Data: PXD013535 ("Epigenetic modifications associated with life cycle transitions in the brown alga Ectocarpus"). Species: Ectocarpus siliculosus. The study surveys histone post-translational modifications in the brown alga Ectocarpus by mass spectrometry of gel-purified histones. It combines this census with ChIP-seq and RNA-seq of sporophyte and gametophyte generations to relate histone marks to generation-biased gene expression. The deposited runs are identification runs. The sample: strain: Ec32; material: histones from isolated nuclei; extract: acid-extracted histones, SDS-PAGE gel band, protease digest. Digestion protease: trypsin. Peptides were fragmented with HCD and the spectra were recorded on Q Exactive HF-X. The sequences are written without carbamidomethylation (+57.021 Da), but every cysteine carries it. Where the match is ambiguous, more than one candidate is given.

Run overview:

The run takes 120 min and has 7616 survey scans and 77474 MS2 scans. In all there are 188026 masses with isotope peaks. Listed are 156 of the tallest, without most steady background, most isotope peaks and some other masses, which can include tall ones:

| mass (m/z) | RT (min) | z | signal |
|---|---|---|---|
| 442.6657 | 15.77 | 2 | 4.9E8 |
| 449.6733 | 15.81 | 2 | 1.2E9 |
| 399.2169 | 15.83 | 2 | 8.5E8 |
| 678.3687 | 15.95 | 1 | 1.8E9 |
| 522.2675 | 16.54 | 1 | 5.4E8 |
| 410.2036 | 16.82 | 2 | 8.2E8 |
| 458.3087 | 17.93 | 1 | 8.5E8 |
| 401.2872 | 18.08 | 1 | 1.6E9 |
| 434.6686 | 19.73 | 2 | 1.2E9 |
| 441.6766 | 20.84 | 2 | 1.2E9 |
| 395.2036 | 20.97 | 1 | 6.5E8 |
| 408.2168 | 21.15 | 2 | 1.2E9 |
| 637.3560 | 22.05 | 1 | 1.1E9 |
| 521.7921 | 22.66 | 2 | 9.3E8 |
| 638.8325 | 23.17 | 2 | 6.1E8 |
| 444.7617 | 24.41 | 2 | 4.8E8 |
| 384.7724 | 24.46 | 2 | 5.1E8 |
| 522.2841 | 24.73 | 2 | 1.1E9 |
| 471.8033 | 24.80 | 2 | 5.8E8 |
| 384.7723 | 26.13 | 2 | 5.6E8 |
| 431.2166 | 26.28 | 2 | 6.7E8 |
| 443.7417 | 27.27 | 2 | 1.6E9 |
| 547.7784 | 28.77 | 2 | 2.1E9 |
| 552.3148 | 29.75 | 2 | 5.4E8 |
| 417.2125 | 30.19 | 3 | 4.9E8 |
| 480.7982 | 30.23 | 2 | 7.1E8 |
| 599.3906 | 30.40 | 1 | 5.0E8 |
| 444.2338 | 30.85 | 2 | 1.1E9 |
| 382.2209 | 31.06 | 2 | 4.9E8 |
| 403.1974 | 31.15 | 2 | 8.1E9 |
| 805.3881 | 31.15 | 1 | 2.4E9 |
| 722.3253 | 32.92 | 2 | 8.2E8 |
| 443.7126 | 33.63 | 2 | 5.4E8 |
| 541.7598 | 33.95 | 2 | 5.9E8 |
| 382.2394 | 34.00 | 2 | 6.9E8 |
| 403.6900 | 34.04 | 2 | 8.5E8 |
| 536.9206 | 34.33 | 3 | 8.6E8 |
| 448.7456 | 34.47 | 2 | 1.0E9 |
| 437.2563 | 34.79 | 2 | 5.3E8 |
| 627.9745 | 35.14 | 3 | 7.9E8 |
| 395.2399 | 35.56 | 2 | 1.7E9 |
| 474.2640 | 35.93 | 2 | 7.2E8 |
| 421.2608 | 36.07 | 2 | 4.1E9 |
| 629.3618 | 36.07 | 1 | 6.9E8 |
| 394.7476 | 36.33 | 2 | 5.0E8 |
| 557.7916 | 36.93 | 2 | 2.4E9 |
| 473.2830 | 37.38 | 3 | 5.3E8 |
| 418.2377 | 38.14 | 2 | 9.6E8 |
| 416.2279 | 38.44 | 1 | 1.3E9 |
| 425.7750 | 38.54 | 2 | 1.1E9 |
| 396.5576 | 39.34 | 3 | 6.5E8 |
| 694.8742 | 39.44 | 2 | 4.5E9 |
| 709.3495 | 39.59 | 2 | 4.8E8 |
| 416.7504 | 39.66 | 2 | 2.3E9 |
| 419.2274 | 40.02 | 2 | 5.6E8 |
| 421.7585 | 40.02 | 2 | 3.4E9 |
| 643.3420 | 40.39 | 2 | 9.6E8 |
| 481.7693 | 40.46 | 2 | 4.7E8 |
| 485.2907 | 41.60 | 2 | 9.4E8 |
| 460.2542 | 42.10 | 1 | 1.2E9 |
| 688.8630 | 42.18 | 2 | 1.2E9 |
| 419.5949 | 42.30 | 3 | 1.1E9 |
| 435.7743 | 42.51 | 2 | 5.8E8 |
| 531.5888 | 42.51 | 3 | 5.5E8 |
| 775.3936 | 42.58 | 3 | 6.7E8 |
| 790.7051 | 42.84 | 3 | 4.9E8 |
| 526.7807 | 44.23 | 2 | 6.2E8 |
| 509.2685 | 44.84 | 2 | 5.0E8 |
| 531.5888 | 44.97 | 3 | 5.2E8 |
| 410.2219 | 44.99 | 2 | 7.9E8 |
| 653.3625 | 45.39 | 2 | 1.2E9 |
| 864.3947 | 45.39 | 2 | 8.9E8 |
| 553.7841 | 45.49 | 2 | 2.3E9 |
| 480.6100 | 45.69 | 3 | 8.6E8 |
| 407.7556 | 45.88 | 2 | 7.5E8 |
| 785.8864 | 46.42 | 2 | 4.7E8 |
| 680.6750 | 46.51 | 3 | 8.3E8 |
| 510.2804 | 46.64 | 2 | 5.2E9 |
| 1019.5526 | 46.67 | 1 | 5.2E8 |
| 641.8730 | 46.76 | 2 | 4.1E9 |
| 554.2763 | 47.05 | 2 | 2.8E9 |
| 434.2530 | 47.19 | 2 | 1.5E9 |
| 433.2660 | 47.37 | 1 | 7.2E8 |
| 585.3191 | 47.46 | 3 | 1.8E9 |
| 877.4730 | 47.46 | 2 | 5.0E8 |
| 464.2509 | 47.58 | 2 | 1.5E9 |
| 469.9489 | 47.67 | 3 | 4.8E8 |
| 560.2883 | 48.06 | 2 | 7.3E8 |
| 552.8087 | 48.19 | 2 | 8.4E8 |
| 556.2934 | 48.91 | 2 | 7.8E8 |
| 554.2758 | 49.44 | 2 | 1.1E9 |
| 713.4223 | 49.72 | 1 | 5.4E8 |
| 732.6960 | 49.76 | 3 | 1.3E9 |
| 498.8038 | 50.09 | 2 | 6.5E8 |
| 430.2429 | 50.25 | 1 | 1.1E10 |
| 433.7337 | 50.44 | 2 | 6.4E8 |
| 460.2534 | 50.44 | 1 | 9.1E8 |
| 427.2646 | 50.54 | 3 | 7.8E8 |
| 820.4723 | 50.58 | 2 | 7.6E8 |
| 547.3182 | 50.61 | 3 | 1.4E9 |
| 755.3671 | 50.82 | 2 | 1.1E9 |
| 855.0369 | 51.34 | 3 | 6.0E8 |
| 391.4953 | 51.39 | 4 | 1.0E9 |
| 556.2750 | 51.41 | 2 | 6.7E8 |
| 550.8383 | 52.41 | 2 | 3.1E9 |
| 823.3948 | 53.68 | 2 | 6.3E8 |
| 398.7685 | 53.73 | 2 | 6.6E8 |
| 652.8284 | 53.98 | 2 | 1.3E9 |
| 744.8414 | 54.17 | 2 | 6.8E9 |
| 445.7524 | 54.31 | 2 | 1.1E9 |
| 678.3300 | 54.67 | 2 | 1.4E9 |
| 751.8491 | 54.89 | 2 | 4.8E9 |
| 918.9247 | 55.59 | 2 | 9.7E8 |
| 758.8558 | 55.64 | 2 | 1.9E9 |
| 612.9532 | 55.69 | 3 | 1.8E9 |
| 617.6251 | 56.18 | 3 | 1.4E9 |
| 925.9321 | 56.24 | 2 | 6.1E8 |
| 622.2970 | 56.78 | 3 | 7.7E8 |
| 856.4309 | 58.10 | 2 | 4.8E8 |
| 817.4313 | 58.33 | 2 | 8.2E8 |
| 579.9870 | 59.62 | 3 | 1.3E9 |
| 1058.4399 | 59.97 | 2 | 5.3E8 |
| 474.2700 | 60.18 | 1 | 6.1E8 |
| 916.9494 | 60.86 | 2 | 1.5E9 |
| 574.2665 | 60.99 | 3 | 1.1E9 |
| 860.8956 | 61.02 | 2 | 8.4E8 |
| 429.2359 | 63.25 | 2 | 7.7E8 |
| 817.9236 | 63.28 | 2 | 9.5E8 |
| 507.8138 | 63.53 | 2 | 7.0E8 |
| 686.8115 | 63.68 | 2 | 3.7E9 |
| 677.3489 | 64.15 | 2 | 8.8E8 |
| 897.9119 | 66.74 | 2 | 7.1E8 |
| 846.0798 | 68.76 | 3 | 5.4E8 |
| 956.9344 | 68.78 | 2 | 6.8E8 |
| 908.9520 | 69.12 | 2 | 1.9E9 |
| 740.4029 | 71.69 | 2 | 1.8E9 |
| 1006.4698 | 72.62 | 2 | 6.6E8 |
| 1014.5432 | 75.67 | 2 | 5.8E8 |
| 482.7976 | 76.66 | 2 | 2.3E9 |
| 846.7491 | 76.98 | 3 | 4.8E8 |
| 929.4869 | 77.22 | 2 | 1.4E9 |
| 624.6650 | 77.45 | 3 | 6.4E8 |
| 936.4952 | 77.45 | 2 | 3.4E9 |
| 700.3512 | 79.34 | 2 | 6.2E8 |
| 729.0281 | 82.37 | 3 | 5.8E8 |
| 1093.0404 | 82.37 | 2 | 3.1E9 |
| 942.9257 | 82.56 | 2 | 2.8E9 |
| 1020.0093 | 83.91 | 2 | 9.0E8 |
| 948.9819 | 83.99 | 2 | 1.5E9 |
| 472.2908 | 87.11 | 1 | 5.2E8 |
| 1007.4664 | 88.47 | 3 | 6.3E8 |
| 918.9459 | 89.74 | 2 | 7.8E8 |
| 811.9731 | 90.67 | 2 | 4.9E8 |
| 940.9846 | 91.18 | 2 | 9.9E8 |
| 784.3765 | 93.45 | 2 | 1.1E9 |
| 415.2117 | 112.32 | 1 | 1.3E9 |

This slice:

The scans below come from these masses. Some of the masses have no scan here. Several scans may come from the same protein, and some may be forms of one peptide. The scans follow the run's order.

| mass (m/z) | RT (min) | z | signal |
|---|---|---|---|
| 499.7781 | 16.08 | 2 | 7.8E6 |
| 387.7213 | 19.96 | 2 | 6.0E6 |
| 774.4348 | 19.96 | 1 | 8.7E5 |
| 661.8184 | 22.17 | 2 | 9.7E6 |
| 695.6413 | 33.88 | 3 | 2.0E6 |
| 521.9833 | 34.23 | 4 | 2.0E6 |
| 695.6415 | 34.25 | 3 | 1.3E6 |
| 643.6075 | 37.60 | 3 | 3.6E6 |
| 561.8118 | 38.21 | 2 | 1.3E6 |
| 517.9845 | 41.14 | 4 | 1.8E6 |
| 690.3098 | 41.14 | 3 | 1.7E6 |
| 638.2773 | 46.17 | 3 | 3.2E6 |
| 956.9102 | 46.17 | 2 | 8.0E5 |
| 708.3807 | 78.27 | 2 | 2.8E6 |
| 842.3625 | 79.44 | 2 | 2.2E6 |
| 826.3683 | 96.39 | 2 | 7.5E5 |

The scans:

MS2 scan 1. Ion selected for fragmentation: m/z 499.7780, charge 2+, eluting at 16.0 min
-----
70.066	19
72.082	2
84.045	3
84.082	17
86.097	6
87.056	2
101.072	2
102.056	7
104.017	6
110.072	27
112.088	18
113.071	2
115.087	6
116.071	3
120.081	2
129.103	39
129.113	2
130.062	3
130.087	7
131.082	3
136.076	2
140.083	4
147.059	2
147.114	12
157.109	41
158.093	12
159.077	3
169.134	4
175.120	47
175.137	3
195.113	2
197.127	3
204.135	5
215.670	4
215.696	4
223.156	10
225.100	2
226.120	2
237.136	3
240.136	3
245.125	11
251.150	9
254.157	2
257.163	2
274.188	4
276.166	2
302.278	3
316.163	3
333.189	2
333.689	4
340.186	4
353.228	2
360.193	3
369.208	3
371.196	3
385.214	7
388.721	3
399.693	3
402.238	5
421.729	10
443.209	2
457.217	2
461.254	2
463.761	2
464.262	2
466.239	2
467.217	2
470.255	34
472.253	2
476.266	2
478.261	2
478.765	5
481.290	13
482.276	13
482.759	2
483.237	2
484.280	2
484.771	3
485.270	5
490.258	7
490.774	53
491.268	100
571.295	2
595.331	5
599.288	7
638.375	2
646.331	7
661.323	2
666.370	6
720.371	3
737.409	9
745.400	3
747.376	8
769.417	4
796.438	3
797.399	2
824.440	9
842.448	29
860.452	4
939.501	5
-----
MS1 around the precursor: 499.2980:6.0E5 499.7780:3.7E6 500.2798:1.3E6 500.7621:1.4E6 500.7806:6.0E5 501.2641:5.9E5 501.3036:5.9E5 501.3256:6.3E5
Hits:
1. RPVGGQAASR (0.99)
From: Microtubule-associated protein EB1 (Esi_0107_0056, D7FHD5)
Explained peaks: Imm-P at 70.066; Imm-V at 72.082; Imm-Q-17 at 84.045; Imm-Q at 101.072; Imm-R-17 at 112.088; a1 at 129.113; internal-AS-28 at 131.082; y1-18 at 157.109; y1-17 at 158.093; internal-AS at 159.077; internal-PV-28 at 169.134; y1 at 175.120; internal-PV at 197.127; b2-17 at 237.136; y2-17 at 245.125; y3-17 at 316.163; y3 at 333.189; b7^2 at 333.689; b3 at 353.228; b8^2 at 369.208; y9^2 at 421.729; precursor-18^2 at 490.774; precursor-17^2 at 491.268; y6-18 at 571.295; b6 at 595.331; a7 at 638.375; y7 at 646.331; b7 at 666.370; b8 at 737.409; y8 at 745.400; b9 at 824.440; y9 at 842.448

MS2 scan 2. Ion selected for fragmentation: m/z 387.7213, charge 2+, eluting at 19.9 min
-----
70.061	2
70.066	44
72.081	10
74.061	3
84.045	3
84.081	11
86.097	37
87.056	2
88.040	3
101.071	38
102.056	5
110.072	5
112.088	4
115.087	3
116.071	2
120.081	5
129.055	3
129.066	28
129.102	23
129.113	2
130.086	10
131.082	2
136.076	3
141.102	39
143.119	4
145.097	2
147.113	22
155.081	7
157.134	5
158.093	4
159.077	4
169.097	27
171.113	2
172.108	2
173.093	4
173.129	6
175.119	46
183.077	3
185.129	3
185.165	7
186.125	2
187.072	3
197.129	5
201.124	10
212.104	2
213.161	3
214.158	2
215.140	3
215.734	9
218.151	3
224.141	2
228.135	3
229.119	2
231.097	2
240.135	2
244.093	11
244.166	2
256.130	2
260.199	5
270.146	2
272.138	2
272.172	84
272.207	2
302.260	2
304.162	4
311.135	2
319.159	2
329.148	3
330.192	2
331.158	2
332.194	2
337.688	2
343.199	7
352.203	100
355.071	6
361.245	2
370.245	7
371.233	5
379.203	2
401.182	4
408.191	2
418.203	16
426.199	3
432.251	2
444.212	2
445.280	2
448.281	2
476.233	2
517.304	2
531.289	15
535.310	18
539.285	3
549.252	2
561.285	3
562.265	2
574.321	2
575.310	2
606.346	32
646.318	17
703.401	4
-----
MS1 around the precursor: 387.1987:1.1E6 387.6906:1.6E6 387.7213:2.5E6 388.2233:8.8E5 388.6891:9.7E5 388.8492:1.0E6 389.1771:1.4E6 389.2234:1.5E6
Hits:
1. APASSTLK (0.99)
From: Microtubule-associated protein EB1 (Esi_0107_0056, D7FHD5)
Explained peaks: Imm-P at 70.066; Imm-T at 74.061; Imm-K-17 at 84.081; Imm-L/I at 86.097; y1-18 at 129.102; y1-17 at 130.086; internal-AS-28 at 131.082; a2 at 141.102; y1 at 147.113; internal-AS at 159.077; b2 at 169.097; internal-TL-18 at 197.129; internal-TL at 215.140; b3 at 240.135; internal-PAS at 256.130; y2 at 260.199; y7-18^2 at 343.199; y7^2 at 352.203; y3 at 361.245; internal-PASST at 444.212; y4 at 448.281; y5-18 at 517.304; y5 at 535.310; y6 at 606.346; y7 at 703.401

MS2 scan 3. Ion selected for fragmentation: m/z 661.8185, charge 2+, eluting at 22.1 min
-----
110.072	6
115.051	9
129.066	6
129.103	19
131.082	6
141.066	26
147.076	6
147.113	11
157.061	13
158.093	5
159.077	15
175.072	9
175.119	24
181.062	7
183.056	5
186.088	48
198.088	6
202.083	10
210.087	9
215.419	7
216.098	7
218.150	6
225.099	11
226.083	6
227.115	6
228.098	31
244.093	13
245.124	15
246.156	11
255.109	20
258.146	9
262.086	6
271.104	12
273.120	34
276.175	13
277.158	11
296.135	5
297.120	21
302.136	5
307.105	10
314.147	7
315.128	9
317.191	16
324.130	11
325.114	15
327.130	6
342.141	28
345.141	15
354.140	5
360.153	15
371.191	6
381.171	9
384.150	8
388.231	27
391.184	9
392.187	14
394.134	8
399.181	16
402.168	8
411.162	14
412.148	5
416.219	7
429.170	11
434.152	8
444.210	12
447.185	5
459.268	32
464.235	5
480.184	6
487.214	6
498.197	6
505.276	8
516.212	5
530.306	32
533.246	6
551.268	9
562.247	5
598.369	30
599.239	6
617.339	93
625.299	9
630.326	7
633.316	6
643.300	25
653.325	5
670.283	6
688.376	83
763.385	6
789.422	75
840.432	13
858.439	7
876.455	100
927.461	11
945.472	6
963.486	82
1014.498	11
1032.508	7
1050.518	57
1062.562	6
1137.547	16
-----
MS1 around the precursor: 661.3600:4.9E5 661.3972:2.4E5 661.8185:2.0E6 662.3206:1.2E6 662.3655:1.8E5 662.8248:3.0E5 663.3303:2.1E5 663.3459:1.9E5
Hits:
1. GGASSSSTASAAAAAR (0.99)
From: Microtubule-associated protein EB1 (Esi_0107_0056, D7FHD5)
Explained peaks: b2 at 115.051; internal-GA at 129.066; internal-AS-28 at 131.082; internal-AS-18 at 141.066; internal-SS-28 at 147.076; internal-SS-18 at 157.061; a3 at 158.093; internal-AS at 159.077; internal-SS at 175.072; y1 at 175.119; b3 at 186.088; internal-GAS-18 at 198.088; internal-GAS at 216.098; a4 at 245.124; y2 at 246.156; b4-18 at 255.109; b4 at 273.120; y3 at 317.191; b5-18 at 342.141; b5 at 360.153; y4 at 388.231; b6-18 at 429.170; b6 at 447.185; y5 at 459.268; y6 at 530.306; y7 at 617.339; y8 at 688.376; y9 at 789.422; y10-18 at 858.439; y10 at 876.455; y11-18 at 945.472; y11 at 963.486; y12-18 at 1032.508; y12 at 1050.518; y13 at 1137.547

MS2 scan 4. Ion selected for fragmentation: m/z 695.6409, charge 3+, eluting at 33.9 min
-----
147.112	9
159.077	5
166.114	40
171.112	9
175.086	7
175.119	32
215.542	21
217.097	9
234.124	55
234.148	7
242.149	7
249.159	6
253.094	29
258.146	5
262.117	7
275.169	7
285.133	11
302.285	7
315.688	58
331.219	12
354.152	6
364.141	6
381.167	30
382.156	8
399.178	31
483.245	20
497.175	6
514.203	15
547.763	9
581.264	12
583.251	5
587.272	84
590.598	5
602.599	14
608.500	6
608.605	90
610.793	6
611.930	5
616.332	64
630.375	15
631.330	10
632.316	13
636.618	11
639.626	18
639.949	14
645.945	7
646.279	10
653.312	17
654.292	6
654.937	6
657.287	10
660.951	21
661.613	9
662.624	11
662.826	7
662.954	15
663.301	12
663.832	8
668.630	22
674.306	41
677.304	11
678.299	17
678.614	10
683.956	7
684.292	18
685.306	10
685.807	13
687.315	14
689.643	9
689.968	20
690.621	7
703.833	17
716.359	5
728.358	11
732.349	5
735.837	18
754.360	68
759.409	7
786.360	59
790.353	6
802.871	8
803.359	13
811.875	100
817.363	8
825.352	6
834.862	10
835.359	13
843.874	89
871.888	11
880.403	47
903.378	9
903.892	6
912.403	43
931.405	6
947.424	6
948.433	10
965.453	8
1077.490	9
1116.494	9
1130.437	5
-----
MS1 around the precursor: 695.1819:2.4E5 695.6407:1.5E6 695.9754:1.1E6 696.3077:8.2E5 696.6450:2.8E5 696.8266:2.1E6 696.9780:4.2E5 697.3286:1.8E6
Hits:
1. NFHDTTGAM(ox)EGYDAVERR (0.99)
From: Microtubule-associated protein EB1 (Esi_0107_0056, D7FHD5)
Explained peaks: y2^2 at 166.114; y1 at 175.119; a2 at 234.124; b2 at 262.117; y5^2 at 315.688; y2 at 331.219; b3-18 at 381.167; b3-17 at 382.156; b3 at 399.178; y8^2 at 483.245; b4-17 at 497.175; b4 at 514.203; y9^2 at 547.763; y16^3 at 608.605; y5 at 630.375; y12-64^2 at 653.312; precursor-64^3 at 674.306; y12^2 at 685.306; y12^2+i at 685.807; precursor-18^3 at 689.643; precursor-17^3 at 689.968; y13-64^2 at 703.833; y13^2 at 735.837; y14-64^2 at 754.360; y14^2 at 786.360; y15-64^2 at 811.875; y15-18^2 at 834.862; y15-17^2 at 835.359; y15^2 at 843.874; y16-64^2 at 880.403; y16-17^2 at 903.892; y16^2 at 912.403; y9-17 at 1077.490

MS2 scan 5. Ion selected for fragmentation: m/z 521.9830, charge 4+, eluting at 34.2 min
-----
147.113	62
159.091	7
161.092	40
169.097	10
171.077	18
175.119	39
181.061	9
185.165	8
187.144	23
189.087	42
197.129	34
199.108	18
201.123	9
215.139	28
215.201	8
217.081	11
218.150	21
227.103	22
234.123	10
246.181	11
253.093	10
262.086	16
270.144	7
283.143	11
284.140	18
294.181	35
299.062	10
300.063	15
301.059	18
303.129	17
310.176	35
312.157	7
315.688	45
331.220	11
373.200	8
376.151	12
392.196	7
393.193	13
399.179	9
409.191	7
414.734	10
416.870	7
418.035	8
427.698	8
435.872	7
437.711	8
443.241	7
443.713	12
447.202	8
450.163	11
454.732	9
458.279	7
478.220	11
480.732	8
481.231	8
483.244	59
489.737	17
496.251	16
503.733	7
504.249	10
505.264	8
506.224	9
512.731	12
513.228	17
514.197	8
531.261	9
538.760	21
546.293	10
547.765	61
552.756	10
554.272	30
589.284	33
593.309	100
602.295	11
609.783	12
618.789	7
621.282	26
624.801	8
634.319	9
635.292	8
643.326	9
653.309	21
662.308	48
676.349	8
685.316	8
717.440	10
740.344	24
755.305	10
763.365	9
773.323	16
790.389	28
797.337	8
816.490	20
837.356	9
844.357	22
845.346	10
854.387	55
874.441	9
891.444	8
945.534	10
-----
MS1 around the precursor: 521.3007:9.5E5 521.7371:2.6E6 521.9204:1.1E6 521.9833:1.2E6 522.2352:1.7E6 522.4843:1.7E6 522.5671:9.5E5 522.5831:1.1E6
The same neutral mass as scan 4, at another charge and at about the same time. The peaks in common include scan 4's b3, y1, y2, y5^2, y8^2, y9^2 and y12^2.
Hits:
1. NFHDTTGAM(ox)EGYDAVERR (0.99)
From: Microtubule-associated protein EB1 (Esi_0107_0056, D7FHD5)
Explained peaks: y1 at 175.119; a2 at 234.123; y5^2 at 315.688; y2 at 331.220; y6^2 at 373.200; b3 at 399.179; y3-17 at 443.241; y7^2 at 454.732; y8^2 at 483.244; y9-18^2 at 538.760; y9^2 at 547.765; y10-64^2 at 589.284; y10^2 at 621.282; y12-64^2 at 653.309; y12^2 at 685.316; b7-18 at 755.305; b7 at 773.323; b8 at 844.357
Probable co-eluting peptide: STNM(ox)PWYK/2 at m/z 521.74, with y1 at 147.113; b2 at 189.087; b3 at 303.129; y2 at 310.176; b4 at 450.163; y4 at 593.309; y5 at 740.344; y6 at 854.387

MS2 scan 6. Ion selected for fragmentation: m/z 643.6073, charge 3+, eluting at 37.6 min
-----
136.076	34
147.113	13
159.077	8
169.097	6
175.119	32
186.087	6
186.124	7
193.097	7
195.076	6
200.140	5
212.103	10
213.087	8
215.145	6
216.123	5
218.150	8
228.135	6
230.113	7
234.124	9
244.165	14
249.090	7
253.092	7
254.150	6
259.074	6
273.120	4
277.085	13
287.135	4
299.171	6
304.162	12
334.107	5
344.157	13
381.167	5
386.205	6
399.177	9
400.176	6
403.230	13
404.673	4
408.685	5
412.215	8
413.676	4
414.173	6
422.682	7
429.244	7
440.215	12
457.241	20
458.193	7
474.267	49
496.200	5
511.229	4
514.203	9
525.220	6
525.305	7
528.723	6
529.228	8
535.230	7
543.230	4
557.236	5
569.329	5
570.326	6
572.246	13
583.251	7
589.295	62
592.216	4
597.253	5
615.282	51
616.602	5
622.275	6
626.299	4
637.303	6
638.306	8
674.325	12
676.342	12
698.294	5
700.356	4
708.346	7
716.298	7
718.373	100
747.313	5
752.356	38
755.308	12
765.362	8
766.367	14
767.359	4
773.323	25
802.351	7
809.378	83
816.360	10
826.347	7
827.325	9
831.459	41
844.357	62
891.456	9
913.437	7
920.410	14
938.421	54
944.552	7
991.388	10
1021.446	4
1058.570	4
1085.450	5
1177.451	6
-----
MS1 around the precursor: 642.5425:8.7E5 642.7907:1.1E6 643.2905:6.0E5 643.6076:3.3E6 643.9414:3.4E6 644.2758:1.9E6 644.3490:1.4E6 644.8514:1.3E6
Relative to scan 4, the neutral mass is about 156.10 Da lighter. Recurring here: scan 4's b3, b4 and y1. Shifted by that mass: scan 4's y5 to 474.267 (y4 here).
Hits:
1. NFHDTTGAM(ox)EGYDAVER (0.99)
From: Microtubule-associated protein EB1 (Esi_0107_0056, D7FHD5)
Explained peaks: Imm-Y at 136.076; internal-TG at 159.077; y1 at 175.119; internal-TGA-18 at 212.103; internal-TGA at 230.113; a2 at 234.124; b4-17^2 at 249.090; internal-HD at 253.092; internal-M(ox)E-18 at 259.074; internal-M(ox)E at 277.085; y2-17 at 287.135; y2 at 304.162; internal-M(ox)EG at 334.107; b3-18 at 381.167; y3-17 at 386.205; b3 at 399.177; y3 at 403.230; b8-18^2 at 413.676; b8-17^2 at 414.173; b8^2 at 422.682; y4-17 at 457.241; y4 at 474.267; b9^2 at 496.200; y9-64^2 at 511.229; b4 at 514.203; y9^2 at 543.230; y5 at 589.295; precursor-64^3 at 622.275; b6-18 at 698.294; b6 at 716.298; y6 at 752.356; b7-18 at 755.308; b7 at 773.323; y7 at 809.378; a8 at 816.360; b8-18 at 826.347; b8-17 at 827.325; b8 at 844.357; y8-18 at 920.410; y8 at 938.421; b9 at 991.388; y9 at 1085.450; b11 at 1177.451

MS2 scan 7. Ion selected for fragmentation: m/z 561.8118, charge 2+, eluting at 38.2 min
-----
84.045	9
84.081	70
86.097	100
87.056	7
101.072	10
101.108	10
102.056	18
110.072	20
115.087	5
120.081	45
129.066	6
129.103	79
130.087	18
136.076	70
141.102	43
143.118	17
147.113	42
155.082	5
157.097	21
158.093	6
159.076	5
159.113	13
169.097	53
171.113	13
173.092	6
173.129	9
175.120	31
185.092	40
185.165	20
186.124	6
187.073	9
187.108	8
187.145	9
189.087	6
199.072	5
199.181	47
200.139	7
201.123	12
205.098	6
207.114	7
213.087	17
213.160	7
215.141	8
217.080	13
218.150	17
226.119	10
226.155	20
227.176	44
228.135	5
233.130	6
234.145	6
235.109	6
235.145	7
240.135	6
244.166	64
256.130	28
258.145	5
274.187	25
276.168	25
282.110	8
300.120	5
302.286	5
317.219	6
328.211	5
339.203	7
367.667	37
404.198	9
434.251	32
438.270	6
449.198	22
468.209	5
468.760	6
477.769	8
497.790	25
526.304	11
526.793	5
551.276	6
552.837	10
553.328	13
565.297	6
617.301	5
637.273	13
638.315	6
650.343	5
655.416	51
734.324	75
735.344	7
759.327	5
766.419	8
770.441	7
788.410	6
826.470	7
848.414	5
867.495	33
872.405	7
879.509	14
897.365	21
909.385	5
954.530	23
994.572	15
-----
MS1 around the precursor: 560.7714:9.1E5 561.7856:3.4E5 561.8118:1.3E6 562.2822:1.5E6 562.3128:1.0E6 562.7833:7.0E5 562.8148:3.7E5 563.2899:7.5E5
Hits:
1. APSPDPQLVAK (0.99)
From: Microtubule-associated protein EB1 (Esi_0107_0056, D7FHD5)
Explained peaks: Imm-Q-17 at 84.045; Imm-K-17 at 84.081; Imm-L/I at 86.097; Imm-Q at 101.072; Imm-K at 101.108; y1-18 at 129.103; y1-17 at 130.087; a2 at 141.102; y1 at 147.113; b2 at 169.097; y2-18 at 200.139; y2-17 at 201.123; y2 at 218.150; a3 at 228.135; b3 at 256.130; internal-SPD-18 at 282.110; internal-SPD at 300.120; y3 at 317.219; y6^2 at 328.211; internal-PQL at 339.203; y8^2 at 434.251; internal-PQLV at 438.270; b5 at 468.209; y9-18^2 at 468.760; y9^2 at 477.769; y6 at 655.416; y7 at 770.441; y8 at 867.495; y9 at 954.530

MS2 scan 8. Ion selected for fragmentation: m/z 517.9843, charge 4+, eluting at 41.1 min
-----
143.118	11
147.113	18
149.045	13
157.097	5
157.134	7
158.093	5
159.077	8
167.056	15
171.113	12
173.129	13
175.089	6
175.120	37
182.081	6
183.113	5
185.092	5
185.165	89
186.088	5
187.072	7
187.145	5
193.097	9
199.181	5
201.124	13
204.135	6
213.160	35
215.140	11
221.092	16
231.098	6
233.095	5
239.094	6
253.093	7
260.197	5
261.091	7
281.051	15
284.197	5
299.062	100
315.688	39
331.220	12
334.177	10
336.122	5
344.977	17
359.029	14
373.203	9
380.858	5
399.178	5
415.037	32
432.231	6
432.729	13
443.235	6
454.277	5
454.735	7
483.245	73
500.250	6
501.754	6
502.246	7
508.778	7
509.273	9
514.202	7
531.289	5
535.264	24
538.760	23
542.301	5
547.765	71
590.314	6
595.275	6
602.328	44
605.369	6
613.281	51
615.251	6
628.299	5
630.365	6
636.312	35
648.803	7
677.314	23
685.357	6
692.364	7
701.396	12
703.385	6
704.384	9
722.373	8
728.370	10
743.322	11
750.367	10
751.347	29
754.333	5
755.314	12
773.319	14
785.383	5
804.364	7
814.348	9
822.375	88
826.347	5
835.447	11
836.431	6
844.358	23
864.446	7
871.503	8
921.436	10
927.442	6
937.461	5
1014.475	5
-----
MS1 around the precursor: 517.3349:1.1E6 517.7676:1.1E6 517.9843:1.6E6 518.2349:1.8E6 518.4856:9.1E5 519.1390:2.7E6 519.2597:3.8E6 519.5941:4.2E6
Against scan 4, this peptide measures about 15.99 Da lighter. The peaks in common include scan 4's b3, b4, y1, y2, y5, y5^2, y8^2 and y9^2. Shifted by that mass, divided by the ion's charge: that scan's y12^2 to 677.314.
Hits:
1. NFHDTTGAMEGYDAVERR (0.99)
From: Microtubule-associated protein EB1 (Esi_0107_0056, D7FHD5)
Explained peaks: y1-17 at 158.093; y1 at 175.120; y5^2 at 315.688; y2 at 331.220; internal-GYD at 336.122; y6^2 at 373.203; b3 at 399.178; y3-17 at 443.235; y7^2 at 454.735; y8^2 at 483.245; b4 at 514.202; y9-18^2 at 538.760; y4-17 at 542.301; y9^2 at 547.765; y10^2 at 613.281; b5 at 615.251; y5 at 630.365; y11^2 at 648.803; y12^2 at 677.314; y6-17 at 728.370; b7-18 at 755.314; b7 at 773.319; b8-18 at 826.347; b8 at 844.358

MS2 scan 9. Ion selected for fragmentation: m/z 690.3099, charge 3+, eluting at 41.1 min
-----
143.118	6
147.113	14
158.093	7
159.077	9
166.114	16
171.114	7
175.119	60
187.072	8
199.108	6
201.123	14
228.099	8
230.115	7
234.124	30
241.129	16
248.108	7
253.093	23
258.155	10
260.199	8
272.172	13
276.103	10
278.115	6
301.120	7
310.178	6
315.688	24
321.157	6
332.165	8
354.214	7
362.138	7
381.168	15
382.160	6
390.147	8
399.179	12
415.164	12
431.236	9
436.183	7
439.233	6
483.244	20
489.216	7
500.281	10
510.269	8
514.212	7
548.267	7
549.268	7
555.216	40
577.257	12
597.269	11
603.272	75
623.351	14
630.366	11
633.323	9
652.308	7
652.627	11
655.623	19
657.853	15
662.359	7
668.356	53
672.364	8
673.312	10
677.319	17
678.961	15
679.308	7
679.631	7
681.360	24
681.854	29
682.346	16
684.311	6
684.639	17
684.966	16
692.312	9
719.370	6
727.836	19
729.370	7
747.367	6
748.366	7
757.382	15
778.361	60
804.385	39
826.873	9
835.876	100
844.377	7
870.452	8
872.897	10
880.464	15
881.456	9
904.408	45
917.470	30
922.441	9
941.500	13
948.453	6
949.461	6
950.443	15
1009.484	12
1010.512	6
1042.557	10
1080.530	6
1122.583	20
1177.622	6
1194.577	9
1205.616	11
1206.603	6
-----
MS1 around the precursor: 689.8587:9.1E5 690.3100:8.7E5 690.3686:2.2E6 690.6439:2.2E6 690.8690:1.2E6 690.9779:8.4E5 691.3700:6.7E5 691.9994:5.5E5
The same neutral mass as scan 8, at another charge and at about the same time. Shared peaks include scan 8's b3, b4, y1, y5, y5^2, y8^2 and y12^2.
Hits:
1. NFHDTTGAMEGYDAVERR (0.99)
From: Microtubule-associated protein EB1 (Esi_0107_0056, D7FHD5)
Explained peaks: y1-17 at 158.093; y2^2 at 166.114; y1 at 175.119; internal-TGA at 230.115; a2 at 234.124; y5^2 at 315.688; b3-18 at 381.168; b3 at 399.179; y8^2 at 483.244; b4 at 514.212; y16^3 at 603.272; y5 at 630.366; y12^2 at 677.319; precursor-18^3 at 684.311; precursor-17^3 at 684.639; y13^2 at 727.836; y14^2 at 778.361; y15-18^2 at 826.873; y15^2 at 835.876; y16^2 at 904.408; y8-17 at 948.453; y8-17+i at 949.461
Probable co-eluting peptide: TRLEQEIATYR/2 at m/z 690.37, with b2 at 258.155; y3 at 439.233; b4 at 500.281; y4 at 510.269; y5 at 623.351; b6 at 757.382; b8 at 941.500; b9 at 1042.557; y9 at 1122.583; b10 at 1205.616

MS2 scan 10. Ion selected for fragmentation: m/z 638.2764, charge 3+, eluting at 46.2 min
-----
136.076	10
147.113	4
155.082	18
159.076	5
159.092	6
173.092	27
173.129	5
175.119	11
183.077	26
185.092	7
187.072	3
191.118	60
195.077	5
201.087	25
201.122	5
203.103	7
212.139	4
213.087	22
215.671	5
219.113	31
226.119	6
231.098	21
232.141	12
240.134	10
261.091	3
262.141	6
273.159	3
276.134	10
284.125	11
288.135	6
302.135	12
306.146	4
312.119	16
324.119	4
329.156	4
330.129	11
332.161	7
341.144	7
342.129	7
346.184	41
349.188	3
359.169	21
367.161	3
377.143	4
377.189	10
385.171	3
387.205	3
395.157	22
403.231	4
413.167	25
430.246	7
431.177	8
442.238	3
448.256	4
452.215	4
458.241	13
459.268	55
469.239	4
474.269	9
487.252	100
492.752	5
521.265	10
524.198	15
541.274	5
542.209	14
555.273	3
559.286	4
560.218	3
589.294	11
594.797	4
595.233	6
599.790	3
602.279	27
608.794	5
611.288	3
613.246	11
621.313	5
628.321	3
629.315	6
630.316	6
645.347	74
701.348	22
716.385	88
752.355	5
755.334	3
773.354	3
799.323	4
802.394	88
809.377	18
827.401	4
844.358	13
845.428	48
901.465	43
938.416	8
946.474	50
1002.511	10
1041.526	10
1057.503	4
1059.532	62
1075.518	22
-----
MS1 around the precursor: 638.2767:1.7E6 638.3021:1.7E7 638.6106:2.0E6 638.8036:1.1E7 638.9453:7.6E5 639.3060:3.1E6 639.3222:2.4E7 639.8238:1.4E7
Compared with scan 6, this peptide measures about 15.99 Da lighter. Recurring here: scan 6's b8, y1, y3, y4, y5, y6, y7 and y8.
Hits:
1. NFHDTTGAMEGYDAVER (0.90)
From: Microtubule-associated protein EB1 (Esi_0107_0056, D7FHD5)
Explained peaks: Imm-Y at 136.076; y1 at 175.119; y3 at 403.231; y4 at 474.269; y5 at 589.294; y6 at 752.355; y7 at 809.377; b8 at 844.358; y8 at 938.416
Probable co-eluting peptide: EAETEAWINGR/2 at m/z 638.30, with b2 at 201.087; y2 at 232.141; b3 at 330.129; y3 at 346.184; b4 at 431.177; y4 at 459.268; b5 at 560.218; y5 at 645.347; y6 at 716.385; y7 at 845.428; y8 at 946.474; y9 at 1075.518

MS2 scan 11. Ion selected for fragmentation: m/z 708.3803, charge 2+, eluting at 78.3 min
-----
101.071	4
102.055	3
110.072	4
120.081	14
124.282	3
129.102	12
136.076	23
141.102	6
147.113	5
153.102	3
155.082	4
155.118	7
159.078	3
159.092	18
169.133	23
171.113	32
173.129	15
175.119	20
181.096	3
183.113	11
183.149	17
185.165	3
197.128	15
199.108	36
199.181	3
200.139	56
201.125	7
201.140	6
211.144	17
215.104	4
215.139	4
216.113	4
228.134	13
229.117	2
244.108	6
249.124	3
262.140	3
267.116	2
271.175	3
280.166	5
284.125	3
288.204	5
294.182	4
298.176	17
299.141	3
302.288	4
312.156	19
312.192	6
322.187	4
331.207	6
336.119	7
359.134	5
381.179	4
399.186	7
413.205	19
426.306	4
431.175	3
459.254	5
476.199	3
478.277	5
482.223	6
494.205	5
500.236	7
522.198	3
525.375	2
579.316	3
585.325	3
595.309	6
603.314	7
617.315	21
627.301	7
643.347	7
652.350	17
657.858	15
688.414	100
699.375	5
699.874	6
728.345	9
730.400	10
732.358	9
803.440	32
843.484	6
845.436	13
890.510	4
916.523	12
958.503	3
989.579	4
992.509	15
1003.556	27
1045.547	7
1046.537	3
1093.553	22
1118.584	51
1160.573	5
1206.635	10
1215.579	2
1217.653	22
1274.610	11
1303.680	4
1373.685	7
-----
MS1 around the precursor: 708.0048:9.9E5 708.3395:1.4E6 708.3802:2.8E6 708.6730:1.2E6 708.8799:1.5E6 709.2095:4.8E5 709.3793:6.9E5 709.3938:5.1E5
Hits:
1. TPVDSIDPLFGVR (0.99)
From: Uncharacterized protein (Esi_0080_0098, D7G7C9)
Explained peaks: Imm-F at 120.081; internal-PV-28 at 169.133; a2 at 171.113; internal-SI-28 at 173.129; y1 at 175.119; b2-18 at 181.096; internal-SI-18 at 183.113; internal-PL-28 at 183.149; internal-PV at 197.128; b2 at 199.108; internal-SI at 201.125; internal-PL at 211.144; internal-VD at 215.104; internal-ID at 229.117; b3-18 at 280.166; b3 at 298.176; internal-PVD at 312.156; y3 at 331.207; internal-PVDS at 399.186; b4 at 413.205; internal-DSID at 431.175; y4 at 478.277; b5-18 at 482.223; b5 at 500.236; b6-18 at 595.309; internal-PVDSID at 627.301; y12^2 at 657.858; y6 at 688.414; precursor-18^2 at 699.375; precursor-18^2+i at 699.874; b7 at 728.345; y7 at 803.440; y8 at 916.523; y9 at 1003.556; y10 at 1118.584; y11 at 1217.653

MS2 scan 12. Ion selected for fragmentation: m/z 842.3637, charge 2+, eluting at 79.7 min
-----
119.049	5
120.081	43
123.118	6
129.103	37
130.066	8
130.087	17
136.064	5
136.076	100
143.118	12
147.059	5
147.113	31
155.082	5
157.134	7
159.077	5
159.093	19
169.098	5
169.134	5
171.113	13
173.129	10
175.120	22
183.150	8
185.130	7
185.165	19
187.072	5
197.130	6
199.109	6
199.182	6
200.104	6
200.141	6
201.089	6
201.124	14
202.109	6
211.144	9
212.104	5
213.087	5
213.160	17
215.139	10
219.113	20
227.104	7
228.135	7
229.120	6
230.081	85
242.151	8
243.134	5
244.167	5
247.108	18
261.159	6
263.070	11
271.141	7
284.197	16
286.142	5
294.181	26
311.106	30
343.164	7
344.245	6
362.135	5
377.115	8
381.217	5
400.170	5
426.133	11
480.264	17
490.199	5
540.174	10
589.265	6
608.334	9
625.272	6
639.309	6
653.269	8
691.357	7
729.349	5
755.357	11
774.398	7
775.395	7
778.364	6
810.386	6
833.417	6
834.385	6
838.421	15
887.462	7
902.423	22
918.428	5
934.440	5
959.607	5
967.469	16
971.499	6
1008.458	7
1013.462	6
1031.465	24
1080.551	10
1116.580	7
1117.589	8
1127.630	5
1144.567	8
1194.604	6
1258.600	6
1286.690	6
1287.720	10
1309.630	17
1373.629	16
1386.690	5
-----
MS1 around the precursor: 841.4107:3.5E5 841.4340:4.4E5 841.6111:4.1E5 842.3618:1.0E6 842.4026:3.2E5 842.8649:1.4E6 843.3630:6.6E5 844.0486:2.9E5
Hits:
1. YM(ox)DNLEFM(ox)QWFK (0.99)
From: Microtubule-associated protein EB1 (Esi_0107_0056, D7FHD5)
Explained peaks: Imm-F at 120.081; y1-18 at 129.103; y1-17 at 130.087; Imm-Y at 136.076; y1 at 147.113; Imm-W at 159.093; b2-64 at 247.108; y2 at 294.181; b2 at 311.106; internal-DNL at 343.164; b3-64 at 362.135; internal-M(ox)DN at 377.115; b3 at 426.133; y3 at 480.264; internal-M(ox)DNL at 490.199; b4 at 540.174; b5-64 at 589.265; b5 at 653.269; y5-64 at 691.357; y5 at 755.357; y6-64 at 838.421; y6 at 902.423; y7-64 at 967.469; y7-18 at 1013.462; y7 at 1031.465; y8-64 at 1080.551; y8 at 1144.567; y9 at 1258.600; y10-64 at 1309.630; y10 at 1373.629

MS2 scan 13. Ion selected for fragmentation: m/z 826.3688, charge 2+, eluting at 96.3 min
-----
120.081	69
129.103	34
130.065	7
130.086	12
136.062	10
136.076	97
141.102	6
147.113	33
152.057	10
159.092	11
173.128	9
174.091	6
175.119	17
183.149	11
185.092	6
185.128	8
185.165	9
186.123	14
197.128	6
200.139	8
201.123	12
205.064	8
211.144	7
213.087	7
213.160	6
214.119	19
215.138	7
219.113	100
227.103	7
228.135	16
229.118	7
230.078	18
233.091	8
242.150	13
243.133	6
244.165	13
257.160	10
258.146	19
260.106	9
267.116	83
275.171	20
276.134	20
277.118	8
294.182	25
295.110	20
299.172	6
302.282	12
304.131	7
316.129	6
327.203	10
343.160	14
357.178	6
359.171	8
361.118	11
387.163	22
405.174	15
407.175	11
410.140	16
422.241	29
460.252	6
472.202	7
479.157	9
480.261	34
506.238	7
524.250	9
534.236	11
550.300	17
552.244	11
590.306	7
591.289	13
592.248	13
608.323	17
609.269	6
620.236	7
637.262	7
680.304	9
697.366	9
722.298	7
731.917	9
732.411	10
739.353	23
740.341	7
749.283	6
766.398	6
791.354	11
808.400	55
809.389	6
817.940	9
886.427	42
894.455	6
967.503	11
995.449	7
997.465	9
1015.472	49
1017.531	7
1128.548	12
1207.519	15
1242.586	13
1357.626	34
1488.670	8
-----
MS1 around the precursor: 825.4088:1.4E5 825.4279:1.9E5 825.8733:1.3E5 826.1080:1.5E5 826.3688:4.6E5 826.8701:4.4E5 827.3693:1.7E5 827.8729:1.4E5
Against scan 12, the neutral mass is about 31.99 Da lighter. The peaks in common include scan 12's y1, y2 and y3.
Hits:
1. YMDNLEFMQWFK (0.99)
From: Microtubule-associated protein EB1 (Esi_0107_0056, D7FHD5)
Explained peaks: Imm-F at 120.081; y1-18 at 129.103; y1-17 at 130.086; Imm-Y at 136.076; y1 at 147.113; Imm-W at 159.092; internal-NL-28 at 200.139; internal-LE-28 at 215.138; internal-NL at 228.135; internal-DN at 230.078; internal-LE at 243.133; internal-MQ at 260.106; a2 at 267.116; internal-EF at 277.118; y2 at 294.182; b2 at 295.110; internal-DNL at 343.160; internal-NLE at 357.178; internal-MDN at 361.118; internal-FMQ at 407.175; b3 at 410.140; internal-DNLE at 472.202; y3 at 480.261; y4-18 at 590.306; y4-17 at 591.289; y4 at 608.323; a5 at 609.269; b5-17 at 620.236; b5 at 637.262; y5 at 739.353; b6-17 at 749.283; y6 at 886.427; y7-18 at 997.465; y7 at 1015.472; y8 at 1128.548; y9 at 1242.586; y10 at 1357.626; y11 at 1488.670

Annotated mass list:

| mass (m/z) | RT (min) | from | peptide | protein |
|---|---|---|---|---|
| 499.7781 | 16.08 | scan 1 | RPVGGQAASR | Microtubule-associated protein EB1 (D7FHD5) |
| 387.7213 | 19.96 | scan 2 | APASSTLK | Microtubule-associated protein EB1 (D7FHD5) |
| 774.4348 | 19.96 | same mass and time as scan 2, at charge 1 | APASSTLK | Microtubule-associated protein EB1 (D7FHD5) |
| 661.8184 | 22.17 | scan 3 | GGASSSSTASAAAAAR | Microtubule-associated protein EB1 (D7FHD5) |
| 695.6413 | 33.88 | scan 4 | NFHDTTGAM(ox)EGYDAVERR | Microtubule-associated protein EB1 (D7FHD5) |
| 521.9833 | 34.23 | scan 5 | NFHDTTGAM(ox)EGYDAVERR | Microtubule-associated protein EB1 (D7FHD5) |
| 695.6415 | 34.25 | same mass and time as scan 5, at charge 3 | NFHDTTGAM(ox)EGYDAVERR | Microtubule-associated protein EB1 (D7FHD5) |
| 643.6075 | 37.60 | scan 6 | NFHDTTGAM(ox)EGYDAVER | Microtubule-associated protein EB1 (D7FHD5) |
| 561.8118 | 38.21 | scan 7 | APSPDPQLVAK | Microtubule-associated protein EB1 (D7FHD5) |
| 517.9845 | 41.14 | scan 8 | NFHDTTGAMEGYDAVERR | Microtubule-associated protein EB1 (D7FHD5) |
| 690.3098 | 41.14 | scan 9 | NFHDTTGAMEGYDAVERR | Microtubule-associated protein EB1 (D7FHD5) |
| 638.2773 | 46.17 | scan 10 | NFHDTTGAMEGYDAVER | Microtubule-associated protein EB1 (D7FHD5) |
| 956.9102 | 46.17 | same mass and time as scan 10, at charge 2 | NFHDTTGAMEGYDAVER | Microtubule-associated protein EB1 (D7FHD5) |
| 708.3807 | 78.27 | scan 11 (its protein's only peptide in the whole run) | TPVDSIDPLFGVR | Uncharacterized protein (D7G7C9) (rests on one peptide) |
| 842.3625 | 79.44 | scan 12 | YM(ox)DNLEFM(ox)QWFK | Microtubule-associated protein EB1 (D7FHD5) |
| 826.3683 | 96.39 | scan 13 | YMDNLEFMQWFK | Microtubule-associated protein EB1 (D7FHD5) |

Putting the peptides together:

- Scans 1, 2, 3, 4, 5, 6, 7, 8, 9, 10, 12 and 13: 7 peptides of Microtubule-associated protein EB1 (Esi_0107_0056, D7FHD5). These scans cover residues 100-129, 145-154, 165-188 and 200-210 of its 317 residues.